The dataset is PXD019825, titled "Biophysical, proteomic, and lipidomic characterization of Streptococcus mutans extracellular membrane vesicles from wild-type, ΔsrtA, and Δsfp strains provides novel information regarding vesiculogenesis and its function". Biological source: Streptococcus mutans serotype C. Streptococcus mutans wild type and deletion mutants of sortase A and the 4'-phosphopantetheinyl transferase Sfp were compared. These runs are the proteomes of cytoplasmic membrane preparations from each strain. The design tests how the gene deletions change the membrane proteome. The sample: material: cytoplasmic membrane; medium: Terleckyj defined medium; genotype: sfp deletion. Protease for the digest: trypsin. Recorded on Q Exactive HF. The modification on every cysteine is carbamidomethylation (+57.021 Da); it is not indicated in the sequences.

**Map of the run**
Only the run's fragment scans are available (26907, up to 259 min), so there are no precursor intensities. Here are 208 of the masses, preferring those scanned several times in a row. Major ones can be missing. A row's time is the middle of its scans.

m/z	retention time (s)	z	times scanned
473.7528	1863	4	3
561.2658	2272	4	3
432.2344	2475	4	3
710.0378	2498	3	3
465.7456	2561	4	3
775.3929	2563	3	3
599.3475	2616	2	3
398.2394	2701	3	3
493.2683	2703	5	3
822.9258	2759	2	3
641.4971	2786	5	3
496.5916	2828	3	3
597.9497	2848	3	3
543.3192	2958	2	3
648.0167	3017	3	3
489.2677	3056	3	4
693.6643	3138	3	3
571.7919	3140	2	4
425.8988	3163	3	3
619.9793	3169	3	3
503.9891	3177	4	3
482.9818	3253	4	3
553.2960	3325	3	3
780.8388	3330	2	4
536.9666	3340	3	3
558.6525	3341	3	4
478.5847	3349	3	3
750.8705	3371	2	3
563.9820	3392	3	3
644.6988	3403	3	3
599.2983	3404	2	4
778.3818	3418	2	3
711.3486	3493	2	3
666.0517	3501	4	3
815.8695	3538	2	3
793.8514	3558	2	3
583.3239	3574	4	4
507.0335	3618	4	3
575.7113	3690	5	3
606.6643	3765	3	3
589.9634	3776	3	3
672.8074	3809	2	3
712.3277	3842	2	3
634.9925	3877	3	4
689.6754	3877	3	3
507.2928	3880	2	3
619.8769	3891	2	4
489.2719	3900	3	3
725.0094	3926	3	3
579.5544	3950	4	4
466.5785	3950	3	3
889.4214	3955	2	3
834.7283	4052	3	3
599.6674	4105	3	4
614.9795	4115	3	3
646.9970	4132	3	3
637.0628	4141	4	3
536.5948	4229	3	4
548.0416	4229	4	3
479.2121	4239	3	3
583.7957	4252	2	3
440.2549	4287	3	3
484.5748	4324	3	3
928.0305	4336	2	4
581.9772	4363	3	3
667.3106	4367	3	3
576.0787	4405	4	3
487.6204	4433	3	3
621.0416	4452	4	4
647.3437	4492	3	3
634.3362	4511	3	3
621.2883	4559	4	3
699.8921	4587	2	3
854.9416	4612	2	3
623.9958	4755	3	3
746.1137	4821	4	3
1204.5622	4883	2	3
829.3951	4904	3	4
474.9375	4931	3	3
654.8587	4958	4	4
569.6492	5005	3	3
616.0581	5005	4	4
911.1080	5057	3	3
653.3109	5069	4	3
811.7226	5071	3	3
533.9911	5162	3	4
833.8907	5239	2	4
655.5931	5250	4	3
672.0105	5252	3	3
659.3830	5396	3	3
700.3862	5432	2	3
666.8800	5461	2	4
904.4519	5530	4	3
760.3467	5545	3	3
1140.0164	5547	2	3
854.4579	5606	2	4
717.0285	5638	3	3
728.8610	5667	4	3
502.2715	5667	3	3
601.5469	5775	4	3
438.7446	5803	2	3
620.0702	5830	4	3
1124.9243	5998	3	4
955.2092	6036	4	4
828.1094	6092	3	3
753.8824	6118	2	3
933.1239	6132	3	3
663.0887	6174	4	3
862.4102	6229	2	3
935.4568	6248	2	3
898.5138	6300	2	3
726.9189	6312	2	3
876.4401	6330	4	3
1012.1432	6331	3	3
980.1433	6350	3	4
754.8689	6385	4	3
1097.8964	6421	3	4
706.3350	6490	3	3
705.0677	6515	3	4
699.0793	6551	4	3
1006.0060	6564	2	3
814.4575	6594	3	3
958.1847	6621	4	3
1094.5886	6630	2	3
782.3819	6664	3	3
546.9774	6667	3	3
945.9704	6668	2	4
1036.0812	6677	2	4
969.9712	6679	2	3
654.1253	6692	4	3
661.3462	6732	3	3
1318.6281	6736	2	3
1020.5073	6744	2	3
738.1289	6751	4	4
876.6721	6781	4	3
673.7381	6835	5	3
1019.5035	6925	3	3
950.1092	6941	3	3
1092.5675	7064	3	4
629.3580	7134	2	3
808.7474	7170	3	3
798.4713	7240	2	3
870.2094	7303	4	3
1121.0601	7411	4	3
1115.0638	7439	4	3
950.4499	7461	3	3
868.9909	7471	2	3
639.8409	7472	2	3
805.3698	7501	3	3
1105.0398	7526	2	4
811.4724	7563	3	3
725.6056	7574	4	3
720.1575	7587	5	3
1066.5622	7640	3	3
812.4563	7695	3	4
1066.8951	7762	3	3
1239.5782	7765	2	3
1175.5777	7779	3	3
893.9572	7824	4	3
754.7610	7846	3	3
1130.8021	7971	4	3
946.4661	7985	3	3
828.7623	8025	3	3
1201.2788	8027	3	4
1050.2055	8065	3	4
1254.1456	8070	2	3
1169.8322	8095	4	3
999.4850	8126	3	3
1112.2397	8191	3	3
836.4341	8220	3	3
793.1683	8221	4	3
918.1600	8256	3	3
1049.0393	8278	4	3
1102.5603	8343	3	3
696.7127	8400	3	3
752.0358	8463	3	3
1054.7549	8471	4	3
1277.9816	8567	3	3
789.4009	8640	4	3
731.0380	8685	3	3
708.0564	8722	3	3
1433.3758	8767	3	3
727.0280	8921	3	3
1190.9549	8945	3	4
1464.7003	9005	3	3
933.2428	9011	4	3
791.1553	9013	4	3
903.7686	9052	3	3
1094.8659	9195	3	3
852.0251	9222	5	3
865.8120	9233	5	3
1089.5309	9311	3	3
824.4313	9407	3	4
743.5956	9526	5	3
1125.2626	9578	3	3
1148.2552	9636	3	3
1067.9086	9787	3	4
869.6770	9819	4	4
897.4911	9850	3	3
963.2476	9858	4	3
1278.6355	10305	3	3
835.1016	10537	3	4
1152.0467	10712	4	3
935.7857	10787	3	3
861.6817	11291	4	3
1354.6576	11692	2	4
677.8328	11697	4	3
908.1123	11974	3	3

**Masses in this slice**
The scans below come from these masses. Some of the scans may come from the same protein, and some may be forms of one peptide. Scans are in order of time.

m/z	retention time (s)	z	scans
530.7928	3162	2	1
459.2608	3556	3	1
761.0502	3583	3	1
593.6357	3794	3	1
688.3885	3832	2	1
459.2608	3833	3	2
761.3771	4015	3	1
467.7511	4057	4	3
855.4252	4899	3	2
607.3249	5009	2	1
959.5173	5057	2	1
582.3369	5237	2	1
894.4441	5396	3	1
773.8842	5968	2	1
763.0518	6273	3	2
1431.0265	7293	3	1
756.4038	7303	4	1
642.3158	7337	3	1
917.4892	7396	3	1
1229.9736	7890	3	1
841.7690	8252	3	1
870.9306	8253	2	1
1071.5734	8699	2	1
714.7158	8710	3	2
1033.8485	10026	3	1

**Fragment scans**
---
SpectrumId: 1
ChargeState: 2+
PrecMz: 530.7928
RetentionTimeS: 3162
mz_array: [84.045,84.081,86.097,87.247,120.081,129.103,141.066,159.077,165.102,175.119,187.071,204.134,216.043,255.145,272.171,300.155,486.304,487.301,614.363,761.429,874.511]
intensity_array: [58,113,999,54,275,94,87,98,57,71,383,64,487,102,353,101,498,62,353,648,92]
Proposed peptide: GEIFQTIPR 99%
Source protein: Knr4/Smi1-like domain-containing protein (SMU_685, Q8DV31)
Fragment matches: 86.097 imm. L/I; 761.429 y6; 486.304 y4; 187.071 b2; 272.171 y2; 614.363 y5; 120.081 imm. F; 255.145 y2-17; 300.155 b3; 159.077 a2; 874.511 y7; 175.119 y1; 84.045 imm. E-18

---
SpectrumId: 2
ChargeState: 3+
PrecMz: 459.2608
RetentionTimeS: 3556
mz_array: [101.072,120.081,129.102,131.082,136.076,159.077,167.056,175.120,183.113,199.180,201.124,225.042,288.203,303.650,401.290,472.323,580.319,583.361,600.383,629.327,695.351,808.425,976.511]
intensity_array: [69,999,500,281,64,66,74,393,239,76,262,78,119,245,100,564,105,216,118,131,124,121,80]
Proposed peptide: SALKDNFQALLR 99%
Source protein: Asp23/Gls24 family envelope stress response protein (IGS65_006670, A0AAX1K0X0)
Fragment matches: 120.081 imm. F; 472.323 y4; 175.120 y1; 131.082 a2; 583.361 y5-17; 629.327 b6; 288.203 y2; 600.383 y5; 401.290 y3; 976.511 y8; 101.072 imm. Q; 159.077 b2

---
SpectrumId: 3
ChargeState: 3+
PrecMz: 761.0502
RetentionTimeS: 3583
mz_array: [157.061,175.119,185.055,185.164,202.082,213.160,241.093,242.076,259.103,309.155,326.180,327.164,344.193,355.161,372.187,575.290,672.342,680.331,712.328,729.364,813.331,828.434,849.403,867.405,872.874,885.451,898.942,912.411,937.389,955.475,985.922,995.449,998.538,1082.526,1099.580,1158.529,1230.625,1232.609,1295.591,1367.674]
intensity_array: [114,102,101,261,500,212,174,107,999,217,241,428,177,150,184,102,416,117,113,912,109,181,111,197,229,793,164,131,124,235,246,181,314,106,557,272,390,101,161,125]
Proposed peptide: SNGIIVTNDHMTLGVGPGQTNR 99%
Source protein: Bifunctional purine biosynthesis protein PurH (purH, Q8DWK8)
Fragment matches: 259.103 b3; 729.364 y7; 885.451 y9; 1099.580 y11; 202.082 b2; 672.342 y6; 1230.625 y12; 998.538 y10; 185.164 int. IV-28; 955.475 y18^2; 213.160 int. IV; 372.187 b4; 828.434 y8; 344.193 a4; 241.093 b3-18; 898.942 y17^2; 355.161 b4-17; 1367.674 y13; 712.328 y7-17; 849.403 y16^2; 242.076 b3-17; 575.290 y5; 175.119 y1; 185.055 b2-17

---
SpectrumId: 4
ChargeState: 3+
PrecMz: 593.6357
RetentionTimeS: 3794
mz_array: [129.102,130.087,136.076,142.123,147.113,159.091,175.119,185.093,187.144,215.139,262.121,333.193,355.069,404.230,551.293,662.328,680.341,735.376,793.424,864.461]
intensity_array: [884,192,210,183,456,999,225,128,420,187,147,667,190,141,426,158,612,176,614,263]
Proposed peptide: QPTKTEETALEFAWK 99%
Source protein: Bifunctional purine biosynthesis protein PurH (purH, Q8DWK8)
Fragment matches: 159.091 imm. W; 129.102 y1-18; 333.193 y2; 793.424 y6; 680.341 y5; 147.113 y1; 551.293 y4; 864.461 y7; 130.087 y1-17; 662.328 y5-18; 404.230 y3

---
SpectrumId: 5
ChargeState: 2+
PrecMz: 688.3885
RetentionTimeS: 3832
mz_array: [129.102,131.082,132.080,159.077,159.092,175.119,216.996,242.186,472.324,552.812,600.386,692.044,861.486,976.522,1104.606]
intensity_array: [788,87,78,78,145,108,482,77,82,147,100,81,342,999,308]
The same neutral mass as scan 2, at another charge, but 5 min later. Recurring here: that scan's b2, y1, y4, y5 and y8.
Proposed peptide: SALKDNFQALLR 99%
Source protein: Asp23/Gls24 family envelope stress response protein (IGS65_006670, A0AAX1K0X0)
Fragment matches: 976.522 y8; 861.486 y7; 1104.606 y9; 552.812 y9^2; 175.119 y1; 600.386 y5; 131.082 a2; 472.324 y4; 159.077 b2; 242.186 int. LK

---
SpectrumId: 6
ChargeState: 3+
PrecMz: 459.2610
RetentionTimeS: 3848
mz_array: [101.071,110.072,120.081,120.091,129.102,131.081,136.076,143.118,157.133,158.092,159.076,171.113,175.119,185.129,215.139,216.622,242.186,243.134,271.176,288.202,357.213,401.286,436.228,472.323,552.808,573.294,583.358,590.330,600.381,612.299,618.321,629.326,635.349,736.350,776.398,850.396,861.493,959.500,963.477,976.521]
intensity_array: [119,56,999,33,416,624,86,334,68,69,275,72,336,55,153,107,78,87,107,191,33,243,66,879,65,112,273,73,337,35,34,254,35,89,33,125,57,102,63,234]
Same precursor as scan 2, but 5 min later. Recurring here: scan 2's b2, b6, y1, y2, y3, y4, y5 and y8.
Proposed peptide: SALKDNFQALLR 99%
Source protein: Asp23/Gls24 family envelope stress response protein (IGS65_006670, A0AAX1K0X0)
Fragment matches: 120.081 imm. F; 472.323 y4; 131.081 a2; 600.381 y5; 175.119 y1; 159.076 b2; 583.358 y5-17; 629.326 b6; 401.286 y3; 976.521 y8; 288.202 y2; 101.071 imm. Q; 271.176 y2-17; 959.500 y8-17; 242.186 int. LK; 158.092 y1-17; 157.133 int. AL-28; 552.808 y9^2; 861.493 y7; 185.129 int. AL; 612.299 b6-17; 357.213 int. LKD; 776.398 b7

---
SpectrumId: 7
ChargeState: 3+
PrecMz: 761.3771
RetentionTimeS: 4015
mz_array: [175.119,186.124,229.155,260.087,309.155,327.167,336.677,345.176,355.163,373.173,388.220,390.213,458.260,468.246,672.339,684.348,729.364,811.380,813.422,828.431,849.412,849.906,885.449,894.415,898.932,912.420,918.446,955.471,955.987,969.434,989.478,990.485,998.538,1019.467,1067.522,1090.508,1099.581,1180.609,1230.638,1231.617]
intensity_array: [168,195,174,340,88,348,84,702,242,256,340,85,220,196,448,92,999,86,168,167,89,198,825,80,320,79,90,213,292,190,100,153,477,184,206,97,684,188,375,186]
Against scan 3, this peptide measures about 0.98 Da heavier. Recurring here: that scan's y8, y9, y10, y11, y12, y16^2, y17^2 and y18^2. Shifted by that mass: that scan's b3 to 260.087, b4 to 373.173.
Proposed peptide: SN[Deamidated]GIIVTNDHMTLGVGPGQTNR 95%
Source protein: Bifunctional purine biosynthesis protein PurH (purH, Q8DWK8)
Fragment matches: 729.364 y7; 885.449 y9; 345.176 a4; 1099.581 y11; 998.538 y10; 672.339 y6; 1230.638 y12; 260.087 b3; 898.932 y17^2; 373.173 b4; 355.163 b4-18; 955.471 y18^2; 468.246 b5-18; 175.119 y1; 828.431 y8; 684.348 y13^2; 849.412 y16^2; 390.213 y3; 336.677 y6^2

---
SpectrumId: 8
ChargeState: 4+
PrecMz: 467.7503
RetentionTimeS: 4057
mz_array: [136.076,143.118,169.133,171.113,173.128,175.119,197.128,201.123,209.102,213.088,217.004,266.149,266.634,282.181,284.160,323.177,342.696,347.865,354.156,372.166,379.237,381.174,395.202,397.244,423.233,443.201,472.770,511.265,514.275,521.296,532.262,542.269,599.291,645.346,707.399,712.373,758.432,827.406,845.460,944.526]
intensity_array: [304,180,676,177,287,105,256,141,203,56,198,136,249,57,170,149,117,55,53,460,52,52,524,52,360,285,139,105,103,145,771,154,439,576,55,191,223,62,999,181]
Proposed peptide: YAHAVGLDPVSIIHGYR 99%
Source protein: Helix-turn-helix domain-containing protein (IGS65_007530, A0AAX1K288)
Fragment matches: 845.460 y7; 532.262 y4; 169.133 int. PV-28; 645.346 y5; 395.202 y3; 372.166 b3; 599.291 b6; 423.233 y7^2; 136.076 imm. Y; 173.128 int. SI-28; 443.201 b4; 197.128 int. PV; 266.634 y4^2; 758.432 y6; 209.102 int. AH; 712.373 b7; 944.526 y8; 143.118 int. AV-28; 171.113 int. AV; 284.160 int. PVS; 542.269 b5; 323.177 y5^2; 521.296 y9^2; 201.123 int. SI; 472.770 y8^2; 266.149 int. PVS-18; 175.119 y1; 514.275 a5; 827.406 b8; 213.088 int. DP; 347.865 y9^3; 354.156 b3-18; 397.244 int. PVSI

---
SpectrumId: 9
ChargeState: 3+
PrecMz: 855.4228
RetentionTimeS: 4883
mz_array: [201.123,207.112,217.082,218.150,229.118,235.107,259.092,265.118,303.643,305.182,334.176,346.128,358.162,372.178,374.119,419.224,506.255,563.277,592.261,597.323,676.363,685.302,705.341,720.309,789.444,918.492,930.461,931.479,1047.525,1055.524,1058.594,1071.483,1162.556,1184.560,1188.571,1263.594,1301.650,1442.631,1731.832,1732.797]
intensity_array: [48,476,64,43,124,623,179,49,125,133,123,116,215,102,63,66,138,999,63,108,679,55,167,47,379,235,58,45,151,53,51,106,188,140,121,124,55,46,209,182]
Proposed peptide: YAVEEIKPEELTDEELLGSNSAK 99%
Source protein: RNA polymerase sigma factor SigA (sigA, O33662)
Fragment matches: 563.277 y6; 676.363 y7; 235.107 b2; 207.112 a2; 789.444 y8; 918.492 y9; 358.162 int. VEE; 1731.832 y16; 1162.556 y11; 259.092 int. EE; 705.341 b6; 1047.525 y10; 506.255 y5; 305.182 y3; 1263.594 y12; 229.118 int. VE; 334.176 b3; 1188.571 b10; 372.178 int. EEI; 419.224 y4; 217.082 int. TD; 592.261 b5; 374.119 int. DEE; 930.461 y17^2; 1301.650 b11; 685.302 int. PEELTD; 201.123 y2-17; 218.150 y2

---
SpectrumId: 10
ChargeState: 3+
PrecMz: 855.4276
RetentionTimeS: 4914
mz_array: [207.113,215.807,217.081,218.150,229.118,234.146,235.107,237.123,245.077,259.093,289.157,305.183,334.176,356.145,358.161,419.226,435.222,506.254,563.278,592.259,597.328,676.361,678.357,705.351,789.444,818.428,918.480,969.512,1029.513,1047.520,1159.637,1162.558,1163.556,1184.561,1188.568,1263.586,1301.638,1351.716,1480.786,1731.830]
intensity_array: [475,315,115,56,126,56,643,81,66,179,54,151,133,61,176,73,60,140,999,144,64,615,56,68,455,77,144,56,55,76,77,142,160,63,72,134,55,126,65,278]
Same precursor as scan 9. The peaks in common include scan 9's y6, y7, y8, y9, y10, y11, y12 and y16.
Proposed peptide: YAVEEIKPEELTDEELLGSNSAK 99%
Source protein: RNA polymerase sigma factor SigA (sigA, O33662)
Fragment matches: 563.278 y6; 235.107 b2; 676.361 y7; 207.113 a2; 789.444 y8; 1731.830 y16; 259.093 int. EE; 358.161 int. VEE; 1163.556 y11 isotope; 305.183 y3; 592.259 b5; 918.480 y9; 1162.558 y11; 506.254 y5; 1263.586 y12; 334.176 b3; 229.118 int. VE; 217.081 int. TD; 1047.520 y10; 419.226 y4; 1188.568 b10; 705.351 b6; 245.077 int. DE; 356.145 int. PEE; 218.150 y2; 1029.513 y10-18; 1301.638 b11

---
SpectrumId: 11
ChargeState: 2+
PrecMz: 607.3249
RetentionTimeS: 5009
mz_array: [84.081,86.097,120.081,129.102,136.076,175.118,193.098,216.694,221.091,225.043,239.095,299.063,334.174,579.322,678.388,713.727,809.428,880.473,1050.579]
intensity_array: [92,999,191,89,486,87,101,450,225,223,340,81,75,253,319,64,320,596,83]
Proposed peptide: YGIAMVFTGVR 99%
Source protein: Bifunctional purine biosynthesis protein PurH (purH, Q8DWK8)
Fragment matches: 86.097 imm. L/I; 880.473 y8; 136.076 imm. Y; 809.428 y7; 678.388 y6; 579.322 y5; 221.091 b2; 120.081 imm. F; 193.098 a2; 175.118 y1; 1050.579 y10; 334.174 b3

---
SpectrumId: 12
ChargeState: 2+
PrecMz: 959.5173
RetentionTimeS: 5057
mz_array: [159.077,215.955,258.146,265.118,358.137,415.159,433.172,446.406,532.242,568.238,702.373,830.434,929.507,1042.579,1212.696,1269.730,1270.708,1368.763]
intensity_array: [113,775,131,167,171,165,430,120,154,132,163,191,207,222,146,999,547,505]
Proposed peptide: EYTGVVGGLLVQNQDVVK 90%
Source protein: Bifunctional purine biosynthesis protein PurH (purH, Q8DWK8)
Fragment matches: 1269.730 y12; 1368.763 y13; 433.172 b4-18; 1042.579 y9; 929.507 y8; 830.434 y7; 358.137 int. NQD; 265.118 a2; 702.373 y6; 532.242 b5-18; 1212.696 y11; 258.146 int. TGV; 159.077 int. TG

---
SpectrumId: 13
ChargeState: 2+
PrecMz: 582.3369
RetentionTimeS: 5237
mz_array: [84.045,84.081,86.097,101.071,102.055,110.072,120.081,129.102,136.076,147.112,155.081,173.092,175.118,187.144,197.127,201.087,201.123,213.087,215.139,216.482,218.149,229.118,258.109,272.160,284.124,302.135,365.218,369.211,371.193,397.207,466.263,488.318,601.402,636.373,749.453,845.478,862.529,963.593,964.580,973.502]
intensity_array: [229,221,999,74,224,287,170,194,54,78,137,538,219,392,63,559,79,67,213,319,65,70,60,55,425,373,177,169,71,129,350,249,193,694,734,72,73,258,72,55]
Proposed peptide: AETILGITFAK 99%
Source protein: Knr4/Smi1-like domain-containing protein (SMU_685, Q8DV31)
Fragment matches: 86.097 imm. L/I; 749.453 y7; 636.373 y6; 201.087 b2; 173.092 a2; 284.124 b3-18; 187.144 int. TI-28; 302.135 b3; 466.263 y4; 963.593 y9; 84.045 imm. E-18; 102.055 imm. E; 84.081 imm. K-17; 215.139 int. TI; 129.102 y1-18; 365.218 y3; 120.081 imm. F; 397.207 b4-18; 201.123 y2-17; 147.112 y1; 862.529 y8; 218.149 y2; 197.127 int. TI-18; 272.160 int. GIT

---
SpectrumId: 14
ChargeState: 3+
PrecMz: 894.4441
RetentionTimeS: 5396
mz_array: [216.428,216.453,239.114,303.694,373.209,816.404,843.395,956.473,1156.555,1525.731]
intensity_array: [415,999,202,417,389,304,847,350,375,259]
Proposed peptide: HTAAYDALIAEYFTAQVGEEKPEK 90%
Source protein: Bifunctional purine biosynthesis protein PurH (purH, Q8DWK8)
Fragment matches: 843.395 b8; 373.209 y3; 1156.555 b11; 956.473 b9; 816.404 y7; 1525.731 y13; 239.114 b2

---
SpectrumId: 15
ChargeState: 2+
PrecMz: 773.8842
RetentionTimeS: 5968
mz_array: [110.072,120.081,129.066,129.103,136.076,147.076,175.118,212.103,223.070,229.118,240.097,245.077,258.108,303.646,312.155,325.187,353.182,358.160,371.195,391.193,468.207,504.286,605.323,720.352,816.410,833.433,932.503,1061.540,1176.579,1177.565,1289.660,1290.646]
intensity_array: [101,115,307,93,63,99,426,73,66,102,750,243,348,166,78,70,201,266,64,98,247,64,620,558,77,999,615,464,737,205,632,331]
Proposed peptide: EQLDEVLDTLTDR 99%
Source protein: RNA polymerase sigma factor SigA (sigA, O33662)
Fragment matches: 833.433 y7; 240.097 b2-18; 1176.579 y10; 1289.660 y11; 605.323 y5; 932.503 y8; 720.352 y6; 1061.540 y9; 175.118 y1; 258.108 b2; 358.160 int. LDE; 468.207 b4-18; 245.077 int. DE; 353.182 b3-18; 229.118 int. LD; 391.193 y3; 816.410 y7-17; 504.286 y4; 371.195 b3

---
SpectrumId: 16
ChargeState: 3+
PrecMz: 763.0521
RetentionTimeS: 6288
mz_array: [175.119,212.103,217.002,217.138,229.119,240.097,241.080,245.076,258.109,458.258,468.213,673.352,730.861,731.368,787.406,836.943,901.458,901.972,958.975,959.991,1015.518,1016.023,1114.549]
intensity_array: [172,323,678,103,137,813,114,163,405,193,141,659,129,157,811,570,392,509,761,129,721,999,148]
Proposed peptide: EQLDEVLDTLTDREENVLR 99%
Source protein: RNA polymerase sigma factor SigA (sigA, O33662)
Fragment matches: 1016.023 y17^2 isotope; 240.097 b2-18; 787.406 y13^2; 958.975 y16^2; 1015.518 y17^2; 673.352 y11^2; 836.943 y14^2; 258.109 b2; 901.458 y15^2; 458.258 y7^2; 175.119 y1; 245.076 int. DE; 731.368 y12^2 isotope; 1114.549 y9-17; 468.213 b4-18; 229.119 int. LD; 730.861 y12^2; 241.080 b2-17

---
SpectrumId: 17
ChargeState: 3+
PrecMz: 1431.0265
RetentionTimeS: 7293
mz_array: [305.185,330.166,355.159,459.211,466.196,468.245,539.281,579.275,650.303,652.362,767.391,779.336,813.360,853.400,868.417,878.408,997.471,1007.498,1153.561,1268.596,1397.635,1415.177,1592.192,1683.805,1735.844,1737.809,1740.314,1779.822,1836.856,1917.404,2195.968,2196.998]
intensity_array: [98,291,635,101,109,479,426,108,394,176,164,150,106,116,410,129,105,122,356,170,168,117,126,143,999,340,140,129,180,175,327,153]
Proposed peptide: SIEEPQELAIDSLDVTQNITEETPQIEDFKVESEEASK 90%
Source protein: Helix-turn-helix domain-containing protein (IGS65_007530, A0AAX1K288)
Fragment matches: 1735.844 y15; 355.159 int. EPQ; 468.245 int. PQEL; 539.281 int. PQELA; 868.417 y15^2; 650.303 y6; 1153.561 y10; 330.166 b3; 1836.856 y16; 652.362 int. PQELAI; 1268.596 y11; 1397.635 y12; 779.336 y7; 878.408 y8; 813.360 b7; 997.471 b9; 459.211 b4; 305.185 y3

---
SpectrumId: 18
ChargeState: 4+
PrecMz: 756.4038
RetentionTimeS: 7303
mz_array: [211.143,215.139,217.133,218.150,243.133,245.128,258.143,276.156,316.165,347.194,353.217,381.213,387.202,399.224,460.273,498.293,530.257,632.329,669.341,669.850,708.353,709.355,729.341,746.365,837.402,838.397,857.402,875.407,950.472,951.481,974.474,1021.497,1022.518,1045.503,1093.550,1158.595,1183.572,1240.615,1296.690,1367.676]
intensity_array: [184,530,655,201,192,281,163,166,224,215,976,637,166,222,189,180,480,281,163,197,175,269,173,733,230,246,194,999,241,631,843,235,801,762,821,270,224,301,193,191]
Proposed peptide: EIGVVPLLTNEEEKELAIAVENGDLEAK 90%
Source protein: RNA polymerase sigma factor SigA (sigA, O33662)
Fragment matches: 875.407 y8; 353.217 int. GVVP; 974.474 y9; 1045.503 y10; 746.365 y7; 381.213 b4-18; 215.139 a2; 632.329 y6; 1158.595 y11; 399.224 b4; 347.194 y3; 218.150 y2; 857.402 y8-18; 243.133 b2; 460.273 y4; 211.143 int. PL; 498.293 b5; 729.341 y7-17; 258.143 int. EK

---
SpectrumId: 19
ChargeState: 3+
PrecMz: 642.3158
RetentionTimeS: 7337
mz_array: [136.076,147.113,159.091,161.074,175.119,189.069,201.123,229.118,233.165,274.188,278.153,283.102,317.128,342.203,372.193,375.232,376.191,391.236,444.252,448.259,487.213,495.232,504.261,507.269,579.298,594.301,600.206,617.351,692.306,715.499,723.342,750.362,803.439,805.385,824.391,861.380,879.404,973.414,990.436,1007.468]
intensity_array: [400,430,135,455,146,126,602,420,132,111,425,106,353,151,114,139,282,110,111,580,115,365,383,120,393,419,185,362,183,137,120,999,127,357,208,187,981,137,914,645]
Proposed peptide: GMQFLDLIQEGNMGLMK 99%
Source protein: RNA polymerase sigma factor SigA (sigA, O33662)
Fragment matches: 750.362 y7; 879.404 y8; 990.436 y9-17; 1007.468 y9; 201.123 int. LD-28; 448.259 y4; 161.074 a2; 147.113 y1; 278.153 y2; 229.118 int. LD; 579.298 y5; 495.232 y9-18^2; 805.385 b7; 317.128 b3; 692.306 b6; 342.203 int. LDL; 189.069 b2; 391.236 y3

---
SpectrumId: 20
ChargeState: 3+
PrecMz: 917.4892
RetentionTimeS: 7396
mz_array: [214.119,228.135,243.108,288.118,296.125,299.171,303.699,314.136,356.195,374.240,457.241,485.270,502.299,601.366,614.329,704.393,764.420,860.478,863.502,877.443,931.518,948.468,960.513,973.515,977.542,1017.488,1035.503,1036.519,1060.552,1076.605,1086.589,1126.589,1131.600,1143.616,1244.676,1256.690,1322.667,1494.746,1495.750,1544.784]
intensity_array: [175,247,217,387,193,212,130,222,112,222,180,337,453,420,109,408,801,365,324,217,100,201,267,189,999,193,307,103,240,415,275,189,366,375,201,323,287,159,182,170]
Proposed peptide: VKFNLENQLGITADMVNVYVQNIK 99%
Source protein: Asp23/Gls24 family envelope stress response protein (IGS65_006670, A0AAX1K0X0)
Fragment matches: 977.542 y8; 764.420 y6; 502.299 y4; 601.366 y5; 1076.605 y9; 288.118 int. TAD; 1143.616 b10; 1131.600 y20^2; 485.270 y4-17; 863.502 y7; 1256.690 b11; 1322.667 y11; 1086.589 b9; 960.513 y8-17; 228.135 int. NL; 374.240 y3; 243.108 int. NQ; 299.171 int. QLG; 1126.589 b10-17; 973.515 b8; 1495.750 y13 isotope; 214.119 int. VN; 1494.746 y13; 356.195 int. NQL
Apparently also in the isolation window: HPETGEIIASPDTLITEDMAHYIAEAGVSEVTIR, charge 4, m/z 917.21; its peaks: 704.393 y6; 860.478 y8; 877.443 b8; 931.518 y9; 1244.676 y12

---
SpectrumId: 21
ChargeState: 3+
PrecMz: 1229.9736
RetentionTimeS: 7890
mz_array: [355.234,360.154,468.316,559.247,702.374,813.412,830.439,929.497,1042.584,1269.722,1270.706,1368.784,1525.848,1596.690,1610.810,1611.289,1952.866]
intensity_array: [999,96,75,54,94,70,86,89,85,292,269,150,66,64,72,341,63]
Relative to scan 12, this peptide measures about 1769.88 Da heavier. Shared peaks include scan 12's y6, y7, y8, y9, y12 and y13.
Proposed peptide: ILQLPFDAQEASEAEKEYTGVVGGLLVQNQDVVK 60% or something else 40%
Source protein: Bifunctional purine biosynthesis protein PurH (purH, Q8DWK8), if the peptide is right
Fragment matches: 355.234 b3; 1269.722 y12; 1368.784 y13; 360.154 int. PFD; 702.374 y6; 929.497 y8; 830.439 y7; 1042.584 y9; 468.316 b4; 1610.810 y30^2; 813.412 y7-17; 559.247 int. PFDAQ

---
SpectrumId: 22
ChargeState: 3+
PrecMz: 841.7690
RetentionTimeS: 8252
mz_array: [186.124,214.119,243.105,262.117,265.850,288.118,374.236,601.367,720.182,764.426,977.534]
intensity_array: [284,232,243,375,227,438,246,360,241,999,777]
Relative to scan 20, this peptide measures about 227.16 Da lighter. The peaks in common include scan 20's y3, y5, y6 and y8.
Proposed peptide: FNLENQLGITADMVNVYVQNIK 60% or something else 40%
Source protein: Asp23/Gls24 family envelope stress response protein (IGS65_006670, A0AAX1K0X0), if the peptide is right
Fragment matches: 764.426 y6; 977.534 y8; 288.118 int. TAD; 262.117 b2; 601.367 y5; 186.124 int. VN-28; 374.236 y3; 243.105 int. NQ; 214.119 int. VN

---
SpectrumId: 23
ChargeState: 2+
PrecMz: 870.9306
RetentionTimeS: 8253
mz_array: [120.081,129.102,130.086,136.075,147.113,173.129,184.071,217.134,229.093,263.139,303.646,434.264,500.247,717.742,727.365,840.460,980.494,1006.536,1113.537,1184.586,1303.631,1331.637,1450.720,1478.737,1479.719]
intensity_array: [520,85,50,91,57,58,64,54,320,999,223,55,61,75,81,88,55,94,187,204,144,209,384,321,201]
Proposed peptide: DRLDGAVLASDAFFPF 90%
Source protein: Bifunctional purine biosynthesis protein PurH (purH, Q8DWK8)
Fragment matches: 263.139 y2; 120.081 imm. F; 1478.737 b14; 1331.637 b13; 1184.586 b12; 1113.537 b11; 840.460 b8; 727.365 b7; 500.247 b4

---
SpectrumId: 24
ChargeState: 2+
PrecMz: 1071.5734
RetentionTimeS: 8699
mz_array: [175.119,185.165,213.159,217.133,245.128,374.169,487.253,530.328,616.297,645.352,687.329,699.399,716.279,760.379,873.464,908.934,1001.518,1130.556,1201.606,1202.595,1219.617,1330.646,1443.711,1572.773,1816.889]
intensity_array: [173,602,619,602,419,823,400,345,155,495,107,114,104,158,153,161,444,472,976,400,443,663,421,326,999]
Proposed peptide: LVIPFELEAEQIDDLLER 99%
Source protein: RNA polymerase sigma factor SigA (sigA, O33662)
Fragment matches: 1816.889 y15; 1201.606 y10; 374.169 int. PFE; 1330.646 y11; 213.159 b2; 185.165 a2; 217.133 int. PF-28; 645.352 y5; 1130.556 y9; 1001.518 y8; 1443.711 y12; 245.128 int. PF; 487.253 int. IPFE; 530.328 y4; 1572.773 y13; 175.119 y1; 908.934 y15^2; 760.379 y6; 616.297 int. PFELE; 873.464 y7; 699.399 b6; 687.329 int. PFELEA

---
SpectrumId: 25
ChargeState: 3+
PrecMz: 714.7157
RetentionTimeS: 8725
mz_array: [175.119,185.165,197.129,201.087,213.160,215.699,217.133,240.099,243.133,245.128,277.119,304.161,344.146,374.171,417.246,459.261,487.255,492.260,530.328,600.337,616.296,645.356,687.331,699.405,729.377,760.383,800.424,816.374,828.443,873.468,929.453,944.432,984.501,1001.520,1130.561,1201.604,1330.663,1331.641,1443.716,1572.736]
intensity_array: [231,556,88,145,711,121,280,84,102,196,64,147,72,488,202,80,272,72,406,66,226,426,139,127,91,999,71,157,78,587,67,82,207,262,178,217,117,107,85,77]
The same neutral mass as scan 24, in a different charge state and at about the same time. Recurring here: scan 24's y1, y4, y5, y6, y7, y8, y9 and y10.
Proposed peptide: LVIPFELEAEQIDDLLER 99%
Source protein: RNA polymerase sigma factor SigA (sigA, O33662)
Fragment matches: 760.383 y6; 213.160 b2; 873.468 y7; 185.165 a2; 374.171 int. PFE; 645.356 y5; 530.328 y4; 217.133 int. PF-28; 487.255 int. IPFE; 1001.520 y8; 175.119 y1; 616.296 int. PFELE; 1201.604 y10; 984.501 y8-17; 417.246 y3; 245.128 int. PF; 1130.561 y9; 304.161 y2; 201.087 int. EA; 687.331 int. PFELEA; 699.405 b6; 243.133 int. EL; 344.146 int. IDD; 492.260 y8-18^2; 277.119 int. FE

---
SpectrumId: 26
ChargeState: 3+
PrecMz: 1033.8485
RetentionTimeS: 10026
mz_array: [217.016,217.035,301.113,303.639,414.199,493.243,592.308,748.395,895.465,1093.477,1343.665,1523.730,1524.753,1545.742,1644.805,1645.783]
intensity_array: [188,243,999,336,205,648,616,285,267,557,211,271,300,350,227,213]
Proposed peptide: DGQIELSNDVIATVVGGSANEIFGVVGMASK + a sodium ion in place of a proton (+21.982 Da) (site open) 40% or something else 60%
Source protein: Asp23/Gls24 family envelope stress response protein (IGS65_006670, A0AAX1K0X0), if the peptide is right
Fragment matches: 301.113 b3; 493.243 y5; 592.308 y6; 1545.742 y16; 748.395 y8; 895.465 y9; 1644.805 y17; 1343.665 y27^2; 414.199 b4

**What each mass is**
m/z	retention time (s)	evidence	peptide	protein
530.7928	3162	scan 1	GEIFQTIPR	Knr4/Smi1-like domain-containing protein (Q8DV31)
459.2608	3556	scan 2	SALKDNFQALLR	Asp23/Gls24 family envelope stress response protein (A0AAX1K0X0)
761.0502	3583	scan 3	SNGIIVTNDHMTLGVGPGQTNR	purH
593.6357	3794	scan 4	QPTKTEETALEFAWK	purH
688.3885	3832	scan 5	SALKDNFQALLR	Asp23/Gls24 family envelope stress response protein (A0AAX1K0X0)
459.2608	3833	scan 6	SALKDNFQALLR	Asp23/Gls24 family envelope stress response protein (A0AAX1K0X0)
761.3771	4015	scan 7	SN[Deamidated]GIIVTNDHMTLGVGPGQTNR	purH
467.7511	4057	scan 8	YAHAVGLDPVSIIHGYR	Helix-turn-helix domain-containing protein (A0AAX1K288)
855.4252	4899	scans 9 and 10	YAVEEIKPEELTDEELLGSNSAK	sigA
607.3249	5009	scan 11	YGIAMVFTGVR	purH
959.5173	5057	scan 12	EYTGVVGGLLVQNQDVVK	purH
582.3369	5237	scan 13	AETILGITFAK	Knr4/Smi1-like domain-containing protein (Q8DV31)
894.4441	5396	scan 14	HTAAYDALIAEYFTAQVGEEKPEK	purH
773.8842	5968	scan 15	EQLDEVLDTLTDR	sigA
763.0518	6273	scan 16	EQLDEVLDTLTDREENVLR	sigA
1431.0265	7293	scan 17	SIEEPQELAIDSLDVTQNITEETPQIEDFKVESEEASK	Helix-turn-helix domain-containing protein (A0AAX1K288)
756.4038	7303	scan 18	EIGVVPLLTNEEEKELAIAVENGDLEAK	sigA
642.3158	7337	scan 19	GMQFLDLIQEGNMGLMK	sigA
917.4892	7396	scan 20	VKFNLENQLGITADMVNVYVQNIK	Asp23/Gls24 family envelope stress response protein (A0AAX1K0X0)
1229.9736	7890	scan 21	ILQLPFDAQEASEAEKEYTGVVGGLLVQNQDVVK (uncertain)	purH, if the peptide is right
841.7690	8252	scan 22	FNLENQLGITADMVNVYVQNIK (uncertain)	Asp23/Gls24 family envelope stress response protein (A0AAX1K0X0), if the peptide is right
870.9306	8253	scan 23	DRLDGAVLASDAFFPF	purH
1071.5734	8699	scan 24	LVIPFELEAEQIDDLLER	sigA
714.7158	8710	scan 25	LVIPFELEAEQIDDLLER	sigA
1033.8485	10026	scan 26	DGQIELSNDVIATVVGGSANEIFGVVGMASK plus a sodium ion in place of a proton (+21.982 Da), site not determined (only a guess)	Asp23/Gls24 family envelope stress response protein (A0AAX1K0X0), if the peptide is right

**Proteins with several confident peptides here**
- Scans 1 and 13: 2 peptides of Knr4/Smi1-like domain-containing protein (SMU_685, Q8DV31). These scans cover residues 24-34 and 101-109 of its 133 residues.
- Scans 2, 5, 6 and 20: 2 peptides of Asp23/Gls24 family envelope stress response protein (IGS65_006670, A0AAX1K0X0). These scans cover residues 40-51 and 93-116 of its 121 residues. Scans 22 and 26 may belong here too.
- Scans 3, 4, 7, 11, 12, 14 and 23: 6 peptides of Bifunctional purine biosynthesis protein PurH (purH, Q8DWK8). These scans cover residues 178-201, 367-384, 397-411, 418-439, 452-467 and 501-511 of its 515 residues. Scan 21 may belong here too.
- Scans 8 and 17: 2 peptides of Helix-turn-helix domain-containing protein (IGS65_007530, A0AAX1K288). These scans cover residues 56-72 and 104-141 of its 325 residues.
- Scans 9, 10, 15, 16, 18, 19, 24 and 25: 6 peptides of RNA polymerase sigma factor SigA (sigA, O33662). These scans cover residues 38-55, 74-96, 107-134, 156-172 and 300-318 of its 371 residues.